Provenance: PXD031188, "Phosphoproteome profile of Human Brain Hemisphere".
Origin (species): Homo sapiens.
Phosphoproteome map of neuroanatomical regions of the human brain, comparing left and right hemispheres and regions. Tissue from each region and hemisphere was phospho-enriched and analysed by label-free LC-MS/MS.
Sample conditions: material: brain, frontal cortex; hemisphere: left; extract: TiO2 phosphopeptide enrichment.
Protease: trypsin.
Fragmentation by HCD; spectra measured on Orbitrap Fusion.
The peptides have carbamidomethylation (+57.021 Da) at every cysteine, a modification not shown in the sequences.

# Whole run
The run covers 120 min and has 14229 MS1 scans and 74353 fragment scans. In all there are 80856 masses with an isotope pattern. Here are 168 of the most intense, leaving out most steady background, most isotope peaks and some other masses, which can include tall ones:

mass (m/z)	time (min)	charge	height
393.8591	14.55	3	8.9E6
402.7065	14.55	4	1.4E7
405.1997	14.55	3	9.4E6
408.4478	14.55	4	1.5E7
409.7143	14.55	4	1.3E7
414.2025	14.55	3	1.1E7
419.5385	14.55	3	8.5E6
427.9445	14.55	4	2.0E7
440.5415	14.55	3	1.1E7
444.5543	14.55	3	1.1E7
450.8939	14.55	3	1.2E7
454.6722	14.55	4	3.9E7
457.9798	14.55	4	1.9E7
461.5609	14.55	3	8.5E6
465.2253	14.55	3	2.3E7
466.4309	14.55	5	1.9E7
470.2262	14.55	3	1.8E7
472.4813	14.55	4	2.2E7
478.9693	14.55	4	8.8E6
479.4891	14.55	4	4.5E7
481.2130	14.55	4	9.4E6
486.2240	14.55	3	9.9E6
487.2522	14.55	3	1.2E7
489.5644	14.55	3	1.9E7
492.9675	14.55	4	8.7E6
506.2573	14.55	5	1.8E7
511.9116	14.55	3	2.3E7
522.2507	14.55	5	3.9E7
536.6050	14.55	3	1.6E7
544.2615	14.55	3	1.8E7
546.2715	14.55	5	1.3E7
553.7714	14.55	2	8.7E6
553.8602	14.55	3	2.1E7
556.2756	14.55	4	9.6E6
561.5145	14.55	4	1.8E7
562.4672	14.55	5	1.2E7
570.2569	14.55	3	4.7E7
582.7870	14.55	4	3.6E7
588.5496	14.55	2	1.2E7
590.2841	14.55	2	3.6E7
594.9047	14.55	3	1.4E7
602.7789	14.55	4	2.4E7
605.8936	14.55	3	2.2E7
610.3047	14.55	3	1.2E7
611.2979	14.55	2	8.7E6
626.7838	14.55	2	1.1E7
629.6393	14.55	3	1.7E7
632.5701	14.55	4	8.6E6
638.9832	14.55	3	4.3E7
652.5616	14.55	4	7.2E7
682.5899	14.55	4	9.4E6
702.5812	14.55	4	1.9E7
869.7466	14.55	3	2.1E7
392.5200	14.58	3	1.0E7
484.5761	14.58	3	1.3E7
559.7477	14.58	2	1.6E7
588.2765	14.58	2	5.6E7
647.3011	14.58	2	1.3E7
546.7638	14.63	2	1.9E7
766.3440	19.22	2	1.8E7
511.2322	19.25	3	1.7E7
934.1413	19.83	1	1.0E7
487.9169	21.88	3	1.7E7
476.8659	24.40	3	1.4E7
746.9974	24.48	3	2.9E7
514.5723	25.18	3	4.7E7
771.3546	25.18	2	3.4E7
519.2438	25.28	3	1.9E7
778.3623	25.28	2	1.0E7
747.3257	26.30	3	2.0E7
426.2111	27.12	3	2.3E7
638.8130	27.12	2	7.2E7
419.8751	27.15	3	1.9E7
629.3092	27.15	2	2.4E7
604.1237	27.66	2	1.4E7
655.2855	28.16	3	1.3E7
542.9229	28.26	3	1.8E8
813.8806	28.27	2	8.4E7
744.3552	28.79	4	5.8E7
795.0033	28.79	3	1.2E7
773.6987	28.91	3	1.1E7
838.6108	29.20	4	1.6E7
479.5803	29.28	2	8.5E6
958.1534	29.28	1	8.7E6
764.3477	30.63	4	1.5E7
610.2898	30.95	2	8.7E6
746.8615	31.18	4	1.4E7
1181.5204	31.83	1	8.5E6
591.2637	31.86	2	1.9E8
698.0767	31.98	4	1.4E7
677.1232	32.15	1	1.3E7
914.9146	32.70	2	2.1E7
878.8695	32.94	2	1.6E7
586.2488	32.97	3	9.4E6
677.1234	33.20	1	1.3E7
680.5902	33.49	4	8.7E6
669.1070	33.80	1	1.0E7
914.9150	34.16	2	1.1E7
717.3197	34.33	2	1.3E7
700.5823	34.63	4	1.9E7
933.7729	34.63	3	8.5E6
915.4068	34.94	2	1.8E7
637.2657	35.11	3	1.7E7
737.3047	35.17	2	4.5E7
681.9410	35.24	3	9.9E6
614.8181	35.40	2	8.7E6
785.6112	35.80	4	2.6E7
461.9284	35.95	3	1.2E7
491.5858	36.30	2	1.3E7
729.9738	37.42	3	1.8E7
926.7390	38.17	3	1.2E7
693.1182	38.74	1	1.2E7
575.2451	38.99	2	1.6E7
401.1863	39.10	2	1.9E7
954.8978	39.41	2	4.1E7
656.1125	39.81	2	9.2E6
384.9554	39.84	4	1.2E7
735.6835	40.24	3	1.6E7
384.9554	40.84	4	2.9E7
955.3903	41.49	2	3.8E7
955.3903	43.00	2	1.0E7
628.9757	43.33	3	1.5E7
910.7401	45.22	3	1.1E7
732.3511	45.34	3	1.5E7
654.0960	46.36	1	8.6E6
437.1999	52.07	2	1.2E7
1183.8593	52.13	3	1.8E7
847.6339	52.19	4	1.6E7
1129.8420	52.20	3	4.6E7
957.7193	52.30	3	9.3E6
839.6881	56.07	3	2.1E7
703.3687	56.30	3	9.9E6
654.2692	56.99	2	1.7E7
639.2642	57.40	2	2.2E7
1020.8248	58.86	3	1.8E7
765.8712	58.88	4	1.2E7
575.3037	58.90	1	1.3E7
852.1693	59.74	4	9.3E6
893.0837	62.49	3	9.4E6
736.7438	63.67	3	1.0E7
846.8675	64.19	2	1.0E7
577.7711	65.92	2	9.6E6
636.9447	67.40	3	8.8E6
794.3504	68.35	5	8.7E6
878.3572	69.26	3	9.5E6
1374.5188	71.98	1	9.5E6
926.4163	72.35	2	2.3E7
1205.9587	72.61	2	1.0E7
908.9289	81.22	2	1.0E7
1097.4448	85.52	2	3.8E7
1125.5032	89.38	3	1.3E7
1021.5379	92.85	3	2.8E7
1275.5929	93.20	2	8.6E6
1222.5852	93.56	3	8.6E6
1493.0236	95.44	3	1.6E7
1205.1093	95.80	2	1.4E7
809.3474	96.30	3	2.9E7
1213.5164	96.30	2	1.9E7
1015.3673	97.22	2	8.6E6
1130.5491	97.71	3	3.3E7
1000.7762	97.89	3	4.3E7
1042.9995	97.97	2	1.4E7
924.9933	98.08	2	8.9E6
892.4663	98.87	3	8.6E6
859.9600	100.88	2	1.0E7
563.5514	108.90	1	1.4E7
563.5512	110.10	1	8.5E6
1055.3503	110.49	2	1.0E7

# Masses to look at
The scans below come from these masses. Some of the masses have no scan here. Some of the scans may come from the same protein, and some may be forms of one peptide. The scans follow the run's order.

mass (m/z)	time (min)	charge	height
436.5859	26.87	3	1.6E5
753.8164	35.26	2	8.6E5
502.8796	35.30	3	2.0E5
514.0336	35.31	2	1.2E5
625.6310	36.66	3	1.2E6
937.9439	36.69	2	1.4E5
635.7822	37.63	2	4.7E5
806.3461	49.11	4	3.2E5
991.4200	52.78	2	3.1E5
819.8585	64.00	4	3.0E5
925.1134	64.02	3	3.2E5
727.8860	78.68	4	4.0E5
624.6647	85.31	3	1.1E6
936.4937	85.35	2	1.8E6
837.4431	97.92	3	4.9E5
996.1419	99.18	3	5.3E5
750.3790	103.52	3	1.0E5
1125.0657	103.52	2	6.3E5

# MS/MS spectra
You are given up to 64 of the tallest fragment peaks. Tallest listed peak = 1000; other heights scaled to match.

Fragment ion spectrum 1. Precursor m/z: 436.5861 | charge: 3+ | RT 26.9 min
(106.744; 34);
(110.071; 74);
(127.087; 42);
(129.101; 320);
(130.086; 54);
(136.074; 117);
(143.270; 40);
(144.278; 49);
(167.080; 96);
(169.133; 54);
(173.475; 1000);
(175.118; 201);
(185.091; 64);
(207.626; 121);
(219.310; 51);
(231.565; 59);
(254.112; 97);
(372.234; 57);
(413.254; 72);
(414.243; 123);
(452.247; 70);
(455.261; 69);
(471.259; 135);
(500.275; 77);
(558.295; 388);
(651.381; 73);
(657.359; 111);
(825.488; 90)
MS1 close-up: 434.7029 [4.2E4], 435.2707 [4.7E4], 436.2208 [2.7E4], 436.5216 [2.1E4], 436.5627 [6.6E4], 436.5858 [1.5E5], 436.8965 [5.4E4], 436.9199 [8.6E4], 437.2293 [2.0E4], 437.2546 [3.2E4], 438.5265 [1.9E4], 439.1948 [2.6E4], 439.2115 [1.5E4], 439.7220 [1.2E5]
Likeliest peptide: AKPSAPVVSGPAAR
Posterior probability: 90%
Also possible: none close
Ion assignments: y1 = 175.118, y4²⁺ = 207.626, y4 = 414.243, int(PSAPV) = 452.247, b5 = 455.261, y5 = 471.259, y6 = 558.295, b7 = 651.381, y7 = 657.359

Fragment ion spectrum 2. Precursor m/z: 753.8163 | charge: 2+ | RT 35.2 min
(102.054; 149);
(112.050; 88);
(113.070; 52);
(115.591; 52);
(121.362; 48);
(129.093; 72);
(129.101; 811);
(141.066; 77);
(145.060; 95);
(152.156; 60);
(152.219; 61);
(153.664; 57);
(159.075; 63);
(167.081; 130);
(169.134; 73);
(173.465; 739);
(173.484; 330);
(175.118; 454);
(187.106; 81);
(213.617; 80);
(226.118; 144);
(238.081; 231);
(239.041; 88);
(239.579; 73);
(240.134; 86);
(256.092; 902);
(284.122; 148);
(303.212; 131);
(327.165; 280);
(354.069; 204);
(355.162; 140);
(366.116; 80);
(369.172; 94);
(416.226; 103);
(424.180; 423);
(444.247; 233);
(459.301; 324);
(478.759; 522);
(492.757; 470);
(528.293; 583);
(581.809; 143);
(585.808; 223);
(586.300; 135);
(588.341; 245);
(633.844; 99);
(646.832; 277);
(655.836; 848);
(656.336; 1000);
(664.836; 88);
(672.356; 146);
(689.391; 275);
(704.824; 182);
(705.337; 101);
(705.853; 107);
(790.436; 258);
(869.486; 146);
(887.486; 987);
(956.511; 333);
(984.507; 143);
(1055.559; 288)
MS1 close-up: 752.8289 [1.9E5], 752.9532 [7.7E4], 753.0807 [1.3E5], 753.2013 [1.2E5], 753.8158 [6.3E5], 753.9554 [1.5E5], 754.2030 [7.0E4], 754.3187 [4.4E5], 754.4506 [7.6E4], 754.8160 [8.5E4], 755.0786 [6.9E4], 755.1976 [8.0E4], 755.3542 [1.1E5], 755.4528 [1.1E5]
Likeliest peptide: S(+79.97)ADVS(+79.97)PTTEGVKR
Posterior probability: 99%
Also possible: none close
Ion assignments: Imm-E = 102.054, b2-H3PO4 = 141.066, y1 = 175.118, b2 = 239.041, b3-H3PO4 = 256.092, y2 = 303.212, b3 = 354.069, b4-H3PO4 = 355.162, y8²⁺ = 444.247, y4 = 459.301, y9-H3PO4²⁺ = 478.759, y10-H3PO4²⁺ = 528.293, y11-H3PO4²⁺ = 585.808, y5 = 588.341, y6 = 689.391, precursor-H3PO4²⁺ = 704.824, y7 = 790.436, y8-H2O = 869.486, y8 = 887.486, y9-H3PO4 = 956.511

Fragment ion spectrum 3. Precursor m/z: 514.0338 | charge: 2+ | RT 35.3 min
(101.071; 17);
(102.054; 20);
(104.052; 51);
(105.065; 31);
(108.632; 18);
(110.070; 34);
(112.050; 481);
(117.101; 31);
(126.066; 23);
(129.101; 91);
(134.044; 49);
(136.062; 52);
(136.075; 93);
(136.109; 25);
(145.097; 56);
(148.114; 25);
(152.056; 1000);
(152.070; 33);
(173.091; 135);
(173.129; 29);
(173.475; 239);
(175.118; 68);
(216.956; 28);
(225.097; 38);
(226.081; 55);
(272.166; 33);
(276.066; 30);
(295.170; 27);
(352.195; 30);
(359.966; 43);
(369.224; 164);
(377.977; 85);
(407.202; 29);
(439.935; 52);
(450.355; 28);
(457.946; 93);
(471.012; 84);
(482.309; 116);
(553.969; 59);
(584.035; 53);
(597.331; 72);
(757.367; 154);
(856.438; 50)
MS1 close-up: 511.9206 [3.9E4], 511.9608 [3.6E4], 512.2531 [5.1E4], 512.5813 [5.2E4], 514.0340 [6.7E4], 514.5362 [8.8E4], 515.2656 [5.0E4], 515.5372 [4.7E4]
Likeliest peptide: no confident match
A peptide near this m/z would explain some peaks: TAVCDIPPR (2+), giving b2 = 173.091, y1 = 175.118, y3 = 369.224, y4 = 482.309, y5 = 597.331, y6 = 757.367, y7 = 856.438

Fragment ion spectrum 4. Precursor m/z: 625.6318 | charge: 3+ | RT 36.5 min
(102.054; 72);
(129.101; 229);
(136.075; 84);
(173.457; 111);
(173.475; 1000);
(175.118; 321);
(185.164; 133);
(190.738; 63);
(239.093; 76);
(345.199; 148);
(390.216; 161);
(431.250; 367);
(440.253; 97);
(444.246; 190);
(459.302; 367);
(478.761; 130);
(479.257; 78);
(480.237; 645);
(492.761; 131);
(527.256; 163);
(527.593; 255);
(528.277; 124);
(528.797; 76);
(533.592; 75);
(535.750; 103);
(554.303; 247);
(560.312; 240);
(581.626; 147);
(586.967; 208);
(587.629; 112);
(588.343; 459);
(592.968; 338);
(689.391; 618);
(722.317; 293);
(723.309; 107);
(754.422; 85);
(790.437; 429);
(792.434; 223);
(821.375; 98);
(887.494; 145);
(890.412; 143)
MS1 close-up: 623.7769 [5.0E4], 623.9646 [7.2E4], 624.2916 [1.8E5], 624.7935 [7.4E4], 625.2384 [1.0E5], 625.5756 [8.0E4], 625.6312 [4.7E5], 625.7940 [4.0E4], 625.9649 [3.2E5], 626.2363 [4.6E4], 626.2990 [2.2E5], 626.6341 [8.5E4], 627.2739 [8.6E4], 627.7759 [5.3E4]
Compared with scan 2, the neutral mass is about 368.26 Da heavier. Recurring here: that scan's y1, y4, y5, y6, y7, y8 and y8²⁺. Moved by the same mass: scan 2's b3 to 722.317 (b6 here).
Likeliest peptide: VIRS(+79.97)ADVS(+79.97)PTTEGVKR
Posterior probability: 99%
Also possible: none close
Ion assignments: Imm-E = 102.054, y1 = 175.118, a2 = 185.164, y6²⁺ = 345.199, y8²⁺ = 444.246, y4 = 459.302, y9-H3PO4²⁺ = 478.761, y5 = 588.343, precursor-H3PO4³⁺ = 592.968, y6 = 689.391, b6 = 722.317, y7 = 790.437, y8 = 887.494, b8-H3PO4 = 890.412

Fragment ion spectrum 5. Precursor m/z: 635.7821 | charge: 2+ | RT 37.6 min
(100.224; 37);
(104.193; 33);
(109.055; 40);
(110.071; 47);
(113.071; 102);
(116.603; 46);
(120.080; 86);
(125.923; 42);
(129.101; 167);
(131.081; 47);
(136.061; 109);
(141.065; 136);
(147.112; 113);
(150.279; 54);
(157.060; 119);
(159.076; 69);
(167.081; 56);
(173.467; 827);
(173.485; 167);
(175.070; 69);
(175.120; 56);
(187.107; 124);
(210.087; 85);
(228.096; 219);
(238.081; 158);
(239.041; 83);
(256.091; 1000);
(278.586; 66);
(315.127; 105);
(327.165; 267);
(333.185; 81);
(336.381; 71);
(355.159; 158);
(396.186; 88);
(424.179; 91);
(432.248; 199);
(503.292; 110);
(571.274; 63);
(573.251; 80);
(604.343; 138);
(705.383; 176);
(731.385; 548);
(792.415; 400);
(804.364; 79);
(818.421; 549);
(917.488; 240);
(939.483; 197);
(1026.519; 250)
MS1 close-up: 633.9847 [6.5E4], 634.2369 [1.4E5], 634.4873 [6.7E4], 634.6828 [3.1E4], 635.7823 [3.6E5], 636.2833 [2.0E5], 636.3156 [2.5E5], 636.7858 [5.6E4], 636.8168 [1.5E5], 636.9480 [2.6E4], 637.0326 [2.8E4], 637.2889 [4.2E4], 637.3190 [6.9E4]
Likeliest peptide: S(+79.97)ADVSPTTEGVK
Posterior probability: 99%
Also possible: none close
Ion assignments: y1-H2O = 129.101, b2-H3PO4 = 141.065, y1 = 147.112, b2 = 239.041, b3-H3PO4 = 256.091, b4-H3PO4 = 355.159, y7 = 731.385, y8 = 818.421, y9 = 917.488
Likely co-fragmented peptide: SSASFSTTAVSAR (2+), giving b2 = 175.070, y3 = 333.185, y5 = 503.292, y7 = 705.383, y8 = 792.415, y9 = 939.483, y10 = 1026.519

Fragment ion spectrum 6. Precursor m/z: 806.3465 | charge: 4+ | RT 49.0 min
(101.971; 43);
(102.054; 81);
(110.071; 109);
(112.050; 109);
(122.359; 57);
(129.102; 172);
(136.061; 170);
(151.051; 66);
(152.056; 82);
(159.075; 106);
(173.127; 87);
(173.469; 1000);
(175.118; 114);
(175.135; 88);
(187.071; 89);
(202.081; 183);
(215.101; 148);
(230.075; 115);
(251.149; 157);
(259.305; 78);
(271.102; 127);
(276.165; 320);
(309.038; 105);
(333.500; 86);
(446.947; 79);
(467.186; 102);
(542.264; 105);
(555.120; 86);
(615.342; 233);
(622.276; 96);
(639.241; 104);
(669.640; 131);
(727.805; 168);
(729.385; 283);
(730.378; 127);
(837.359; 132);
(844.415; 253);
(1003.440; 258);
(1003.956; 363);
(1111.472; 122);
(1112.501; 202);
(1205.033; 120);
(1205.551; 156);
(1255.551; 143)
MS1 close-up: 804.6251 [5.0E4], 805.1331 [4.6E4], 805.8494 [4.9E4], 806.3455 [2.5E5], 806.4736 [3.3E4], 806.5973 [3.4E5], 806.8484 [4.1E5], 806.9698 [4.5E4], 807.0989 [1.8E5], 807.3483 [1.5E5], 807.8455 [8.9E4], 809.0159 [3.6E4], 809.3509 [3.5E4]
Likeliest peptide: VDNSSLTGESEPQTRS(+79.97)PDCTHDNPLETR
Posterior probability: 35%
Also possible: VDNSS(+79.97)LTGESEPQTRSPDCTHDNPLETR [5%]; VDNS(+79.97)SLTGESEPQTRSPDCTHDNPLETR [5%]
Ion assignments under the best match: Imm-E = 102.054, Imm-H = 110.071, y1 = 175.118, b2 = 215.101, y2 = 276.165, y5 = 615.342, y6 = 729.385, y7 = 844.415

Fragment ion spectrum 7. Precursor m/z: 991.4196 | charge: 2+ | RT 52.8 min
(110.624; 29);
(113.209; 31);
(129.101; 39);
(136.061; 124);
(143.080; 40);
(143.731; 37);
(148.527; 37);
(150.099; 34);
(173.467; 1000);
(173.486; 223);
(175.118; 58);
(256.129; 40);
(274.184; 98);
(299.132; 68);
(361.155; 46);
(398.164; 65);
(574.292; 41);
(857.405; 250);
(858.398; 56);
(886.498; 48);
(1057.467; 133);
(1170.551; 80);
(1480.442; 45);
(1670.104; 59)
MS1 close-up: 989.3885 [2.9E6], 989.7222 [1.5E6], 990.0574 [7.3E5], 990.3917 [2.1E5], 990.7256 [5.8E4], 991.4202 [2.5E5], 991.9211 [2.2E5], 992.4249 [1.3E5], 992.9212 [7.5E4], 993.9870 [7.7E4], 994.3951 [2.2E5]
Likeliest peptide: AASSPDGQLMS(+79.97)PGENGEVR
Posterior probability: 90%
Also possible: none close
Ion assignments: b2 = 143.080, y1 = 175.118, y2 = 274.184, b4-H2O = 299.132, int(PDGQ) = 398.164, y5 = 574.292, y8 = 857.405, y10-H3PO4 = 1057.467, y11-H3PO4 = 1170.551

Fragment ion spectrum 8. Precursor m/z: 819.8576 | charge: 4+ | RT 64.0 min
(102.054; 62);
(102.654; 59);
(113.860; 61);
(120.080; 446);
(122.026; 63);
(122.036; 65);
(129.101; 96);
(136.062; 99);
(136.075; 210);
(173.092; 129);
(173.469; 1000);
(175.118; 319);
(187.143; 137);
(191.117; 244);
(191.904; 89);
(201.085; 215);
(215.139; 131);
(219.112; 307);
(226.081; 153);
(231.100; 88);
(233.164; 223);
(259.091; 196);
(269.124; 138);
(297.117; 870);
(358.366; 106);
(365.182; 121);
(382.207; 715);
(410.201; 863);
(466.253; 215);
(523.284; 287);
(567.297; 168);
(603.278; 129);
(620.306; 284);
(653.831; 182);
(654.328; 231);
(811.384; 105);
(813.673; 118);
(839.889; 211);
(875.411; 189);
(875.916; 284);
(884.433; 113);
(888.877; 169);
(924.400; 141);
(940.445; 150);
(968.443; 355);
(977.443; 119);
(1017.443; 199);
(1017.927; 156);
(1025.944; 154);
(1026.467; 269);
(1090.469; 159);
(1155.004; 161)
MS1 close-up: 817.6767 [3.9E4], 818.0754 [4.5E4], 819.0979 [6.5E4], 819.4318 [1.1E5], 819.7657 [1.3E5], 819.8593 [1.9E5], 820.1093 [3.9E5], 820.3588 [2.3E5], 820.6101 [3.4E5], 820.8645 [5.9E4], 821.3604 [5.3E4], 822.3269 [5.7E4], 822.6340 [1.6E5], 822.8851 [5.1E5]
Likeliest peptide: (-17.03)-QNALLFAEEEDGEAGAEDKRS(+79.97)QEETPGHR
Posterior probability: 90%
Also possible: (-17.03)-QNALLFAEEEDGEAGAEDKRSQEET(+79.97)PGHR [10%]
Ion assignments under the best match: Imm-E = 102.054, Imm-F = 120.080, int(AE-CO) = 173.092, y1 = 175.118, int(FA-CO) = 191.117, int(AE) = 201.085, int(FA) = 219.112, b2 = 226.081, int(EE) = 259.091, a3 = 269.124, b3 = 297.117, a4 = 382.207, b4 = 410.201, y4 = 466.253, b5 = 523.284, y5 = 567.297, y11-H3PO4²⁺ = 653.831, y11-H3PO4²⁺ 13C = 654.328, y14-H3PO4²⁺ = 811.384, y15-H3PO4²⁺ = 839.889, y16-H3PO4²⁺ = 875.411, y16-H3PO4²⁺ 13C = 875.916, y15²⁺ = 888.877, y16²⁺ = 924.400, y18-H3PO4²⁺ = 968.443, y20-H3PO4²⁺ = 1090.469, y21-H3PO4²⁺ = 1155.004

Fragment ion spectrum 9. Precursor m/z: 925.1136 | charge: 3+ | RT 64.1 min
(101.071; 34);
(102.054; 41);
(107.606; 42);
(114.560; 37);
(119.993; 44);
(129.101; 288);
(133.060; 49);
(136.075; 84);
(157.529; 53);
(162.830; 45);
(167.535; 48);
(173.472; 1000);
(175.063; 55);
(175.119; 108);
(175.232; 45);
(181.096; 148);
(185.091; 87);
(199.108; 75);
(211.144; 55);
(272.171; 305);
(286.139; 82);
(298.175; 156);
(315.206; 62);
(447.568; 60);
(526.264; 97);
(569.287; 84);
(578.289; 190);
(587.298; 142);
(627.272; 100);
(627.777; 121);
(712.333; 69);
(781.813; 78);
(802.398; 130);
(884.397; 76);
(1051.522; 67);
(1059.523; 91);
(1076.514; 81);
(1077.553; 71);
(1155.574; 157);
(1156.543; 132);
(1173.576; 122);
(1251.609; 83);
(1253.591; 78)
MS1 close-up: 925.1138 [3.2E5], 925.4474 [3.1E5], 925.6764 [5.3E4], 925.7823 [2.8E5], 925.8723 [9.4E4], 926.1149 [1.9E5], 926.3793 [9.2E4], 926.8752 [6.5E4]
Likeliest peptide: SPLLSASHSGNVTPTAPPYLQESS(+79.97)PR
Posterior probability: 55%
Also possible: SPLLSASHSGNVT(+79.97)PTAPPYLQESSPR [15%]; SPLLSASHSGNVTPTAPPYLQES(+79.97)SPR [15%]; SPLLSASHSGNVTPT(+79.97)APPYLQESSPR [5%]
Ion assignments under the best match: Imm-Q = 101.071, Imm-E = 102.054, Imm-Y = 136.075, y1 = 175.119, b2 = 185.091, y2 = 272.171, b3 = 298.175, b11²⁺ = 526.264, y10-H3PO4²⁺ = 578.289, y10²⁺ = 627.272, y10²⁺ 13C = 627.777, b11 = 1051.522, y10-H3PO4 = 1155.574, b13 = 1251.609

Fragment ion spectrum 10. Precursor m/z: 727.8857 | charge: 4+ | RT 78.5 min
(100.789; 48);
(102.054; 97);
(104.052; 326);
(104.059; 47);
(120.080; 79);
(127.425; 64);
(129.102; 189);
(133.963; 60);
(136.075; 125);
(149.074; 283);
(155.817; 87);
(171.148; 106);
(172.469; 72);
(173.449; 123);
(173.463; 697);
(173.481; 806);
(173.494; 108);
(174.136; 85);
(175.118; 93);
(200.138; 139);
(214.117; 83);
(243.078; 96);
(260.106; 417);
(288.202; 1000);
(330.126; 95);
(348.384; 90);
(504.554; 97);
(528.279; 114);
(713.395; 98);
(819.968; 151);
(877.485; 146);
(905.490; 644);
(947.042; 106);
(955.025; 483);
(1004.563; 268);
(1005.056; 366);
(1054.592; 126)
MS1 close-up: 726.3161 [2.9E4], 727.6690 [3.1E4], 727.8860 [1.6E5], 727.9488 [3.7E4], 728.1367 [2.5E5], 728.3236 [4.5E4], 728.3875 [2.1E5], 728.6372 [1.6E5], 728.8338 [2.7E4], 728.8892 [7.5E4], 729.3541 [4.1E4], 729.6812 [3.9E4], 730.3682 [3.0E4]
Likeliest peptide: MQVNAEEVVVGDLVEIKGGDRVPADLR
Posterior probability: 90%
Also possible: none close
Ion assignments: Imm-E = 102.054, Imm-M = 104.052, y1 = 175.118, int(VN) = 214.117, b2-NH3 = 243.078, b2 = 260.106, y2 = 288.202, int(AEE) = 330.126, y10²⁺ = 528.279, y13²⁺ = 713.395, y17²⁺ = 905.490, y18²⁺ = 955.025, y19²⁺ = 1004.563, y19²⁺ 13C = 1005.056

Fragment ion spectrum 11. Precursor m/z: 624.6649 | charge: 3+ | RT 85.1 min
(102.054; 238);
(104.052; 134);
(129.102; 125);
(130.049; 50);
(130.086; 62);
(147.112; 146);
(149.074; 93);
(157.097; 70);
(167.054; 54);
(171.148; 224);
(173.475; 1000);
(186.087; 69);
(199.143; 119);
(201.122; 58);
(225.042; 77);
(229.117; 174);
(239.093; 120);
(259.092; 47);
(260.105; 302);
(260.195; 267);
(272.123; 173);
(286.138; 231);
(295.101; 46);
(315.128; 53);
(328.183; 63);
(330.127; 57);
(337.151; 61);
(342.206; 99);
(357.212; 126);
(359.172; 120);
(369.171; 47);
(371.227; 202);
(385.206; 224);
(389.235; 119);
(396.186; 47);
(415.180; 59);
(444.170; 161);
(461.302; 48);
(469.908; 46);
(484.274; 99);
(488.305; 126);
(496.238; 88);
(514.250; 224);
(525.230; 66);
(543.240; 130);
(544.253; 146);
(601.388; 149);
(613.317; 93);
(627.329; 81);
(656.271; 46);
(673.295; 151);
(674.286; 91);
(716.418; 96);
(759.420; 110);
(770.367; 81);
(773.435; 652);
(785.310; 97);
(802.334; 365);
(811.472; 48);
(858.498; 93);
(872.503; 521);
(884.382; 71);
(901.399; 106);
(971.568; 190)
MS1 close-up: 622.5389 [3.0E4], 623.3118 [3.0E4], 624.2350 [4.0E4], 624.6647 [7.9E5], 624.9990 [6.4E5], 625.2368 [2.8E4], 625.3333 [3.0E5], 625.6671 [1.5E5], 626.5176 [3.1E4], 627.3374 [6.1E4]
Likeliest peptide: MQVNAEEVVVGDLVEIK
Posterior probability: 99%
Also possible: none close
Ion assignments: Imm-E = 102.054, Imm-M = 104.052, y1-H2O = 129.102, y1-NH3 = 130.086, y1 = 147.112, int(VG) = 157.097, int(VV-CO) = 171.148, int(NA) = 186.087, int(VV) = 199.143, int(EV-CO) = 201.122, int(EV) = 229.117, int(EE) = 259.092, b2 = 260.105, y2 = 260.195, int(VGD) = 272.123, int(GDL) = 286.138, int(NAE) = 315.128, int(EVV) = 328.183, int(AEE) = 330.127, b3 = 359.172, y3-H2O = 371.227, int(VGDL) = 385.206, y3 = 389.235, int(NAEE) = 444.170, y4 = 488.305, b5 = 544.253, y5 = 601.388, b6-NH3 = 656.271, b6 = 673.295, y6 = 716.418, y7 = 773.435, b7-NH3 = 785.310, b7 = 802.334, y8 = 872.503, b8-NH3 = 884.382, b8 = 901.399, y9 = 971.568

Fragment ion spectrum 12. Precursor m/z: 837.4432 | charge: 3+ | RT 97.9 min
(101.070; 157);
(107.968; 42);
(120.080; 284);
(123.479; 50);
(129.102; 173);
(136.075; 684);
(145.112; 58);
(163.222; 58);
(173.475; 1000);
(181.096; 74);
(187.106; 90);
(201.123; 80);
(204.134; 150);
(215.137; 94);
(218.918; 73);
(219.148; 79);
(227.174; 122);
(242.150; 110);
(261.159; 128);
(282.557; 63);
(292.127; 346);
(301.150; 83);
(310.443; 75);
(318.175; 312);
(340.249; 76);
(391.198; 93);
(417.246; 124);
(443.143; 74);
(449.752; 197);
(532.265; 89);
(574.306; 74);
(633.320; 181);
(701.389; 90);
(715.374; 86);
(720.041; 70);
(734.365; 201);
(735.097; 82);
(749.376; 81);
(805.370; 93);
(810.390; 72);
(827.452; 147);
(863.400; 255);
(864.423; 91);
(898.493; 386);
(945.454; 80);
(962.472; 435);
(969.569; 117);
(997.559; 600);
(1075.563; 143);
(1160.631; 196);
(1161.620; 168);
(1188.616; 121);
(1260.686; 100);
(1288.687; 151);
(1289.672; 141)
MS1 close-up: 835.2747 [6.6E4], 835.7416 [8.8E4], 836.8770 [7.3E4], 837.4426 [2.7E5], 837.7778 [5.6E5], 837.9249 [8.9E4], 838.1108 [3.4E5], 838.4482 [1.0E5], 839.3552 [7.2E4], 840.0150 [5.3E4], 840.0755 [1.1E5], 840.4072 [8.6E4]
Likeliest peptide: TLDREVIAVYQLFVETTDVNGK
Posterior probability: 99%
Also possible: none close
Ion assignments: Imm-Q = 101.070, Imm-F = 120.080, y1-H2O = 129.102, Imm-Y = 136.075, y2-NH3 = 187.106, y2 = 204.134, b2 = 215.137, int(QL) = 242.150, int(LF) = 261.159, int(YQ) = 292.127, y3-NH3 = 301.150, y3 = 318.175, int(VYQ) = 391.198, y4 = 417.246, b8²⁺ = 449.752, y5 = 532.265, y6 = 633.320, b12²⁺ = 701.389, y7 = 734.365, b7 = 827.452, y8 = 863.400, b8 = 898.493, y9-NH3 = 945.454, y9 = 962.472, a9 = 969.569, b9 = 997.559, b10 = 1160.631, a11 = 1260.686, b11 = 1288.687

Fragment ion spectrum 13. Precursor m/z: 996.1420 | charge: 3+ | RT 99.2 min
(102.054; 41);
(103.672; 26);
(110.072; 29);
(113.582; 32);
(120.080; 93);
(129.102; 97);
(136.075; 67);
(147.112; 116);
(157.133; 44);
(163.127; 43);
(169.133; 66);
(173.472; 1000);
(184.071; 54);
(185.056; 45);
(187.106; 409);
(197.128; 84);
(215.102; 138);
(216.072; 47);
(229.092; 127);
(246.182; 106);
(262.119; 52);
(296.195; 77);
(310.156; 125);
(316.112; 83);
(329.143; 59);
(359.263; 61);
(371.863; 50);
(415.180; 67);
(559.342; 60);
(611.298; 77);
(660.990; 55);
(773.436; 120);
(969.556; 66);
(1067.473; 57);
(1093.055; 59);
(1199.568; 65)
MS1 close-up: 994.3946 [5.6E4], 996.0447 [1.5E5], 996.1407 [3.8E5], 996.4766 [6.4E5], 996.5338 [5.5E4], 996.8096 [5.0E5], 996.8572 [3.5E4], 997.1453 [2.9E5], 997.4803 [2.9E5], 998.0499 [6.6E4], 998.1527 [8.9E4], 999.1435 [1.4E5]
Likeliest peptide: DVNNFDQDFTREEPVLT(+79.97)LVDEAIVK
Posterior probability: 85%
Also possible: DVNNFDQDFT(+79.97)REEPVLTLVDEAIVK [5%]
Ion assignments under the best match: Imm-E = 102.054, Imm-F = 120.080, y1-H2O = 129.102, y1 = 147.112, a2 = 187.106, b2 = 215.102, y2 = 246.182, int(DEA) = 316.112, b3 = 329.143, y3 = 359.263, int(VDEA) = 415.180, y5 = 559.342, y7 = 773.436, y9-H3PO4 = 969.556

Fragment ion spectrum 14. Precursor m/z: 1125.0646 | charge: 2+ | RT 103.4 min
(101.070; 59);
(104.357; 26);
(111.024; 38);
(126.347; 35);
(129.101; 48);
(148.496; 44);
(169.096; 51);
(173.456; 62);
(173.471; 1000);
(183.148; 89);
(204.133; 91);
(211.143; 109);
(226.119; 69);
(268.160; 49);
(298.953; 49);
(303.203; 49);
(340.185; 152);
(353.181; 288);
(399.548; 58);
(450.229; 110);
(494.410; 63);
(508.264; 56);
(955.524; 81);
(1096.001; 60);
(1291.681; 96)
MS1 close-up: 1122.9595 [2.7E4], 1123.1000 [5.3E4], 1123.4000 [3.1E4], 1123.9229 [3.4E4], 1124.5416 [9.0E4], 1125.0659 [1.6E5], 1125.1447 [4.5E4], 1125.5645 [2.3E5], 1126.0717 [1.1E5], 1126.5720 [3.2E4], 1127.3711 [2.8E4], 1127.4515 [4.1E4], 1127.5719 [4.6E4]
Likeliest peptide: (-17.03)-QLQPAPLEPLGS(+79.97)PDAGLGAAVGK
Posterior probability: 90%
Also possible: none close
Ion assignments: Imm-Q = 101.070, y1-H2O = 129.101, y2 = 204.133, y3 = 303.203, int(PLE) = 340.185, b3 = 353.181, b4 = 450.229, y11 = 955.524, y15-H3PO4 = 1291.681

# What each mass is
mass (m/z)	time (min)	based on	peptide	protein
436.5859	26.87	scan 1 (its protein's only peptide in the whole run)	AKPSAPVVSGPAAR	SIRPA (or a close relative) (rests on one peptide)
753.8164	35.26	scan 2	S(+79.97)ADVS(+79.97)PTTEGVKR	TRIM2
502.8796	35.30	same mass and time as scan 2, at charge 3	S(+79.97)ADVS(+79.97)PTTEGVKR	TRIM2
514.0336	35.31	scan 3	not assigned	-
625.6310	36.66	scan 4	VIRS(+79.97)ADVS(+79.97)PTTEGVKR	TRIM2
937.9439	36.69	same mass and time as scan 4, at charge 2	VIRS(+79.97)ADVS(+79.97)PTTEGVKR	TRIM2
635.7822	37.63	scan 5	S(+79.97)ADVSPTTEGVK	TRIM2
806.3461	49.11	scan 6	VDNSSLTGESEPQTRS(+79.97)PDCTHDNPLETR (only a guess)	ATP1A3, if the peptide is right
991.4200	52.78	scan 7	AASSPDGQLMS(+79.97)PGENGEVR	PRKCE
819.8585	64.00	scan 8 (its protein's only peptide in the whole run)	(-17.03)-QNALLFAEEEDGEAGAEDKRS(+79.97)QEETPGHR (site uncertain)	VGF (rests on one peptide)
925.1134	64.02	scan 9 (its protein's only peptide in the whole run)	SPLLSASHSGNVTPTAPPYLQESS(+79.97)PR (site uncertain)	PIP4P2 (rests on one peptide)
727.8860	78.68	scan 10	MQVNAEEVVVGDLVEIKGGDRVPADLR	ATP1A3
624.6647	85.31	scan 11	MQVNAEEVVVGDLVEIK	ATP1A3
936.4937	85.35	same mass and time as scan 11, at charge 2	MQVNAEEVVVGDLVEIK	ATP1A3
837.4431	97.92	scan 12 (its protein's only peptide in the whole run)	TLDREVIAVYQLFVETTDVNGK	CDH13 (rests on one peptide)
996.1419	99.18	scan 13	DVNNFDQDFTREEPVLT(+79.97)LVDEAIVK (site uncertain)	PRKCE
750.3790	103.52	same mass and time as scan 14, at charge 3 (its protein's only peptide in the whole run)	(-17.03)-QLQPAPLEPLGS(+79.97)PDAGLGAAVGK	SNX4 (rests on one peptide)
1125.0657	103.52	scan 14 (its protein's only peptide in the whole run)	(-17.03)-QLQPAPLEPLGS(+79.97)PDAGLGAAVGK	SNX4 (rests on one peptide)

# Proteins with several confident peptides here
- Scans 2, 4 and 5: 3 peptides of Tripartite motif-containing protein 2 (TRIM2, Q9C040). These scans cover residues 421-436 of its 744 residues.
- Scans 7 and 13: 2 peptides of Protein kinase C epsilon type (PRKCE, Q02156). These scans cover residues 378-396 and 694-718 of its 737 residues.
- Scans 10 and 11: 2 peptides of Sodium/potassium-transporting ATPase subunit alpha-3 (ATP1A3, P13637). These scans cover residues 168-194 of its 1013 residues. Scan 6 may belong here too.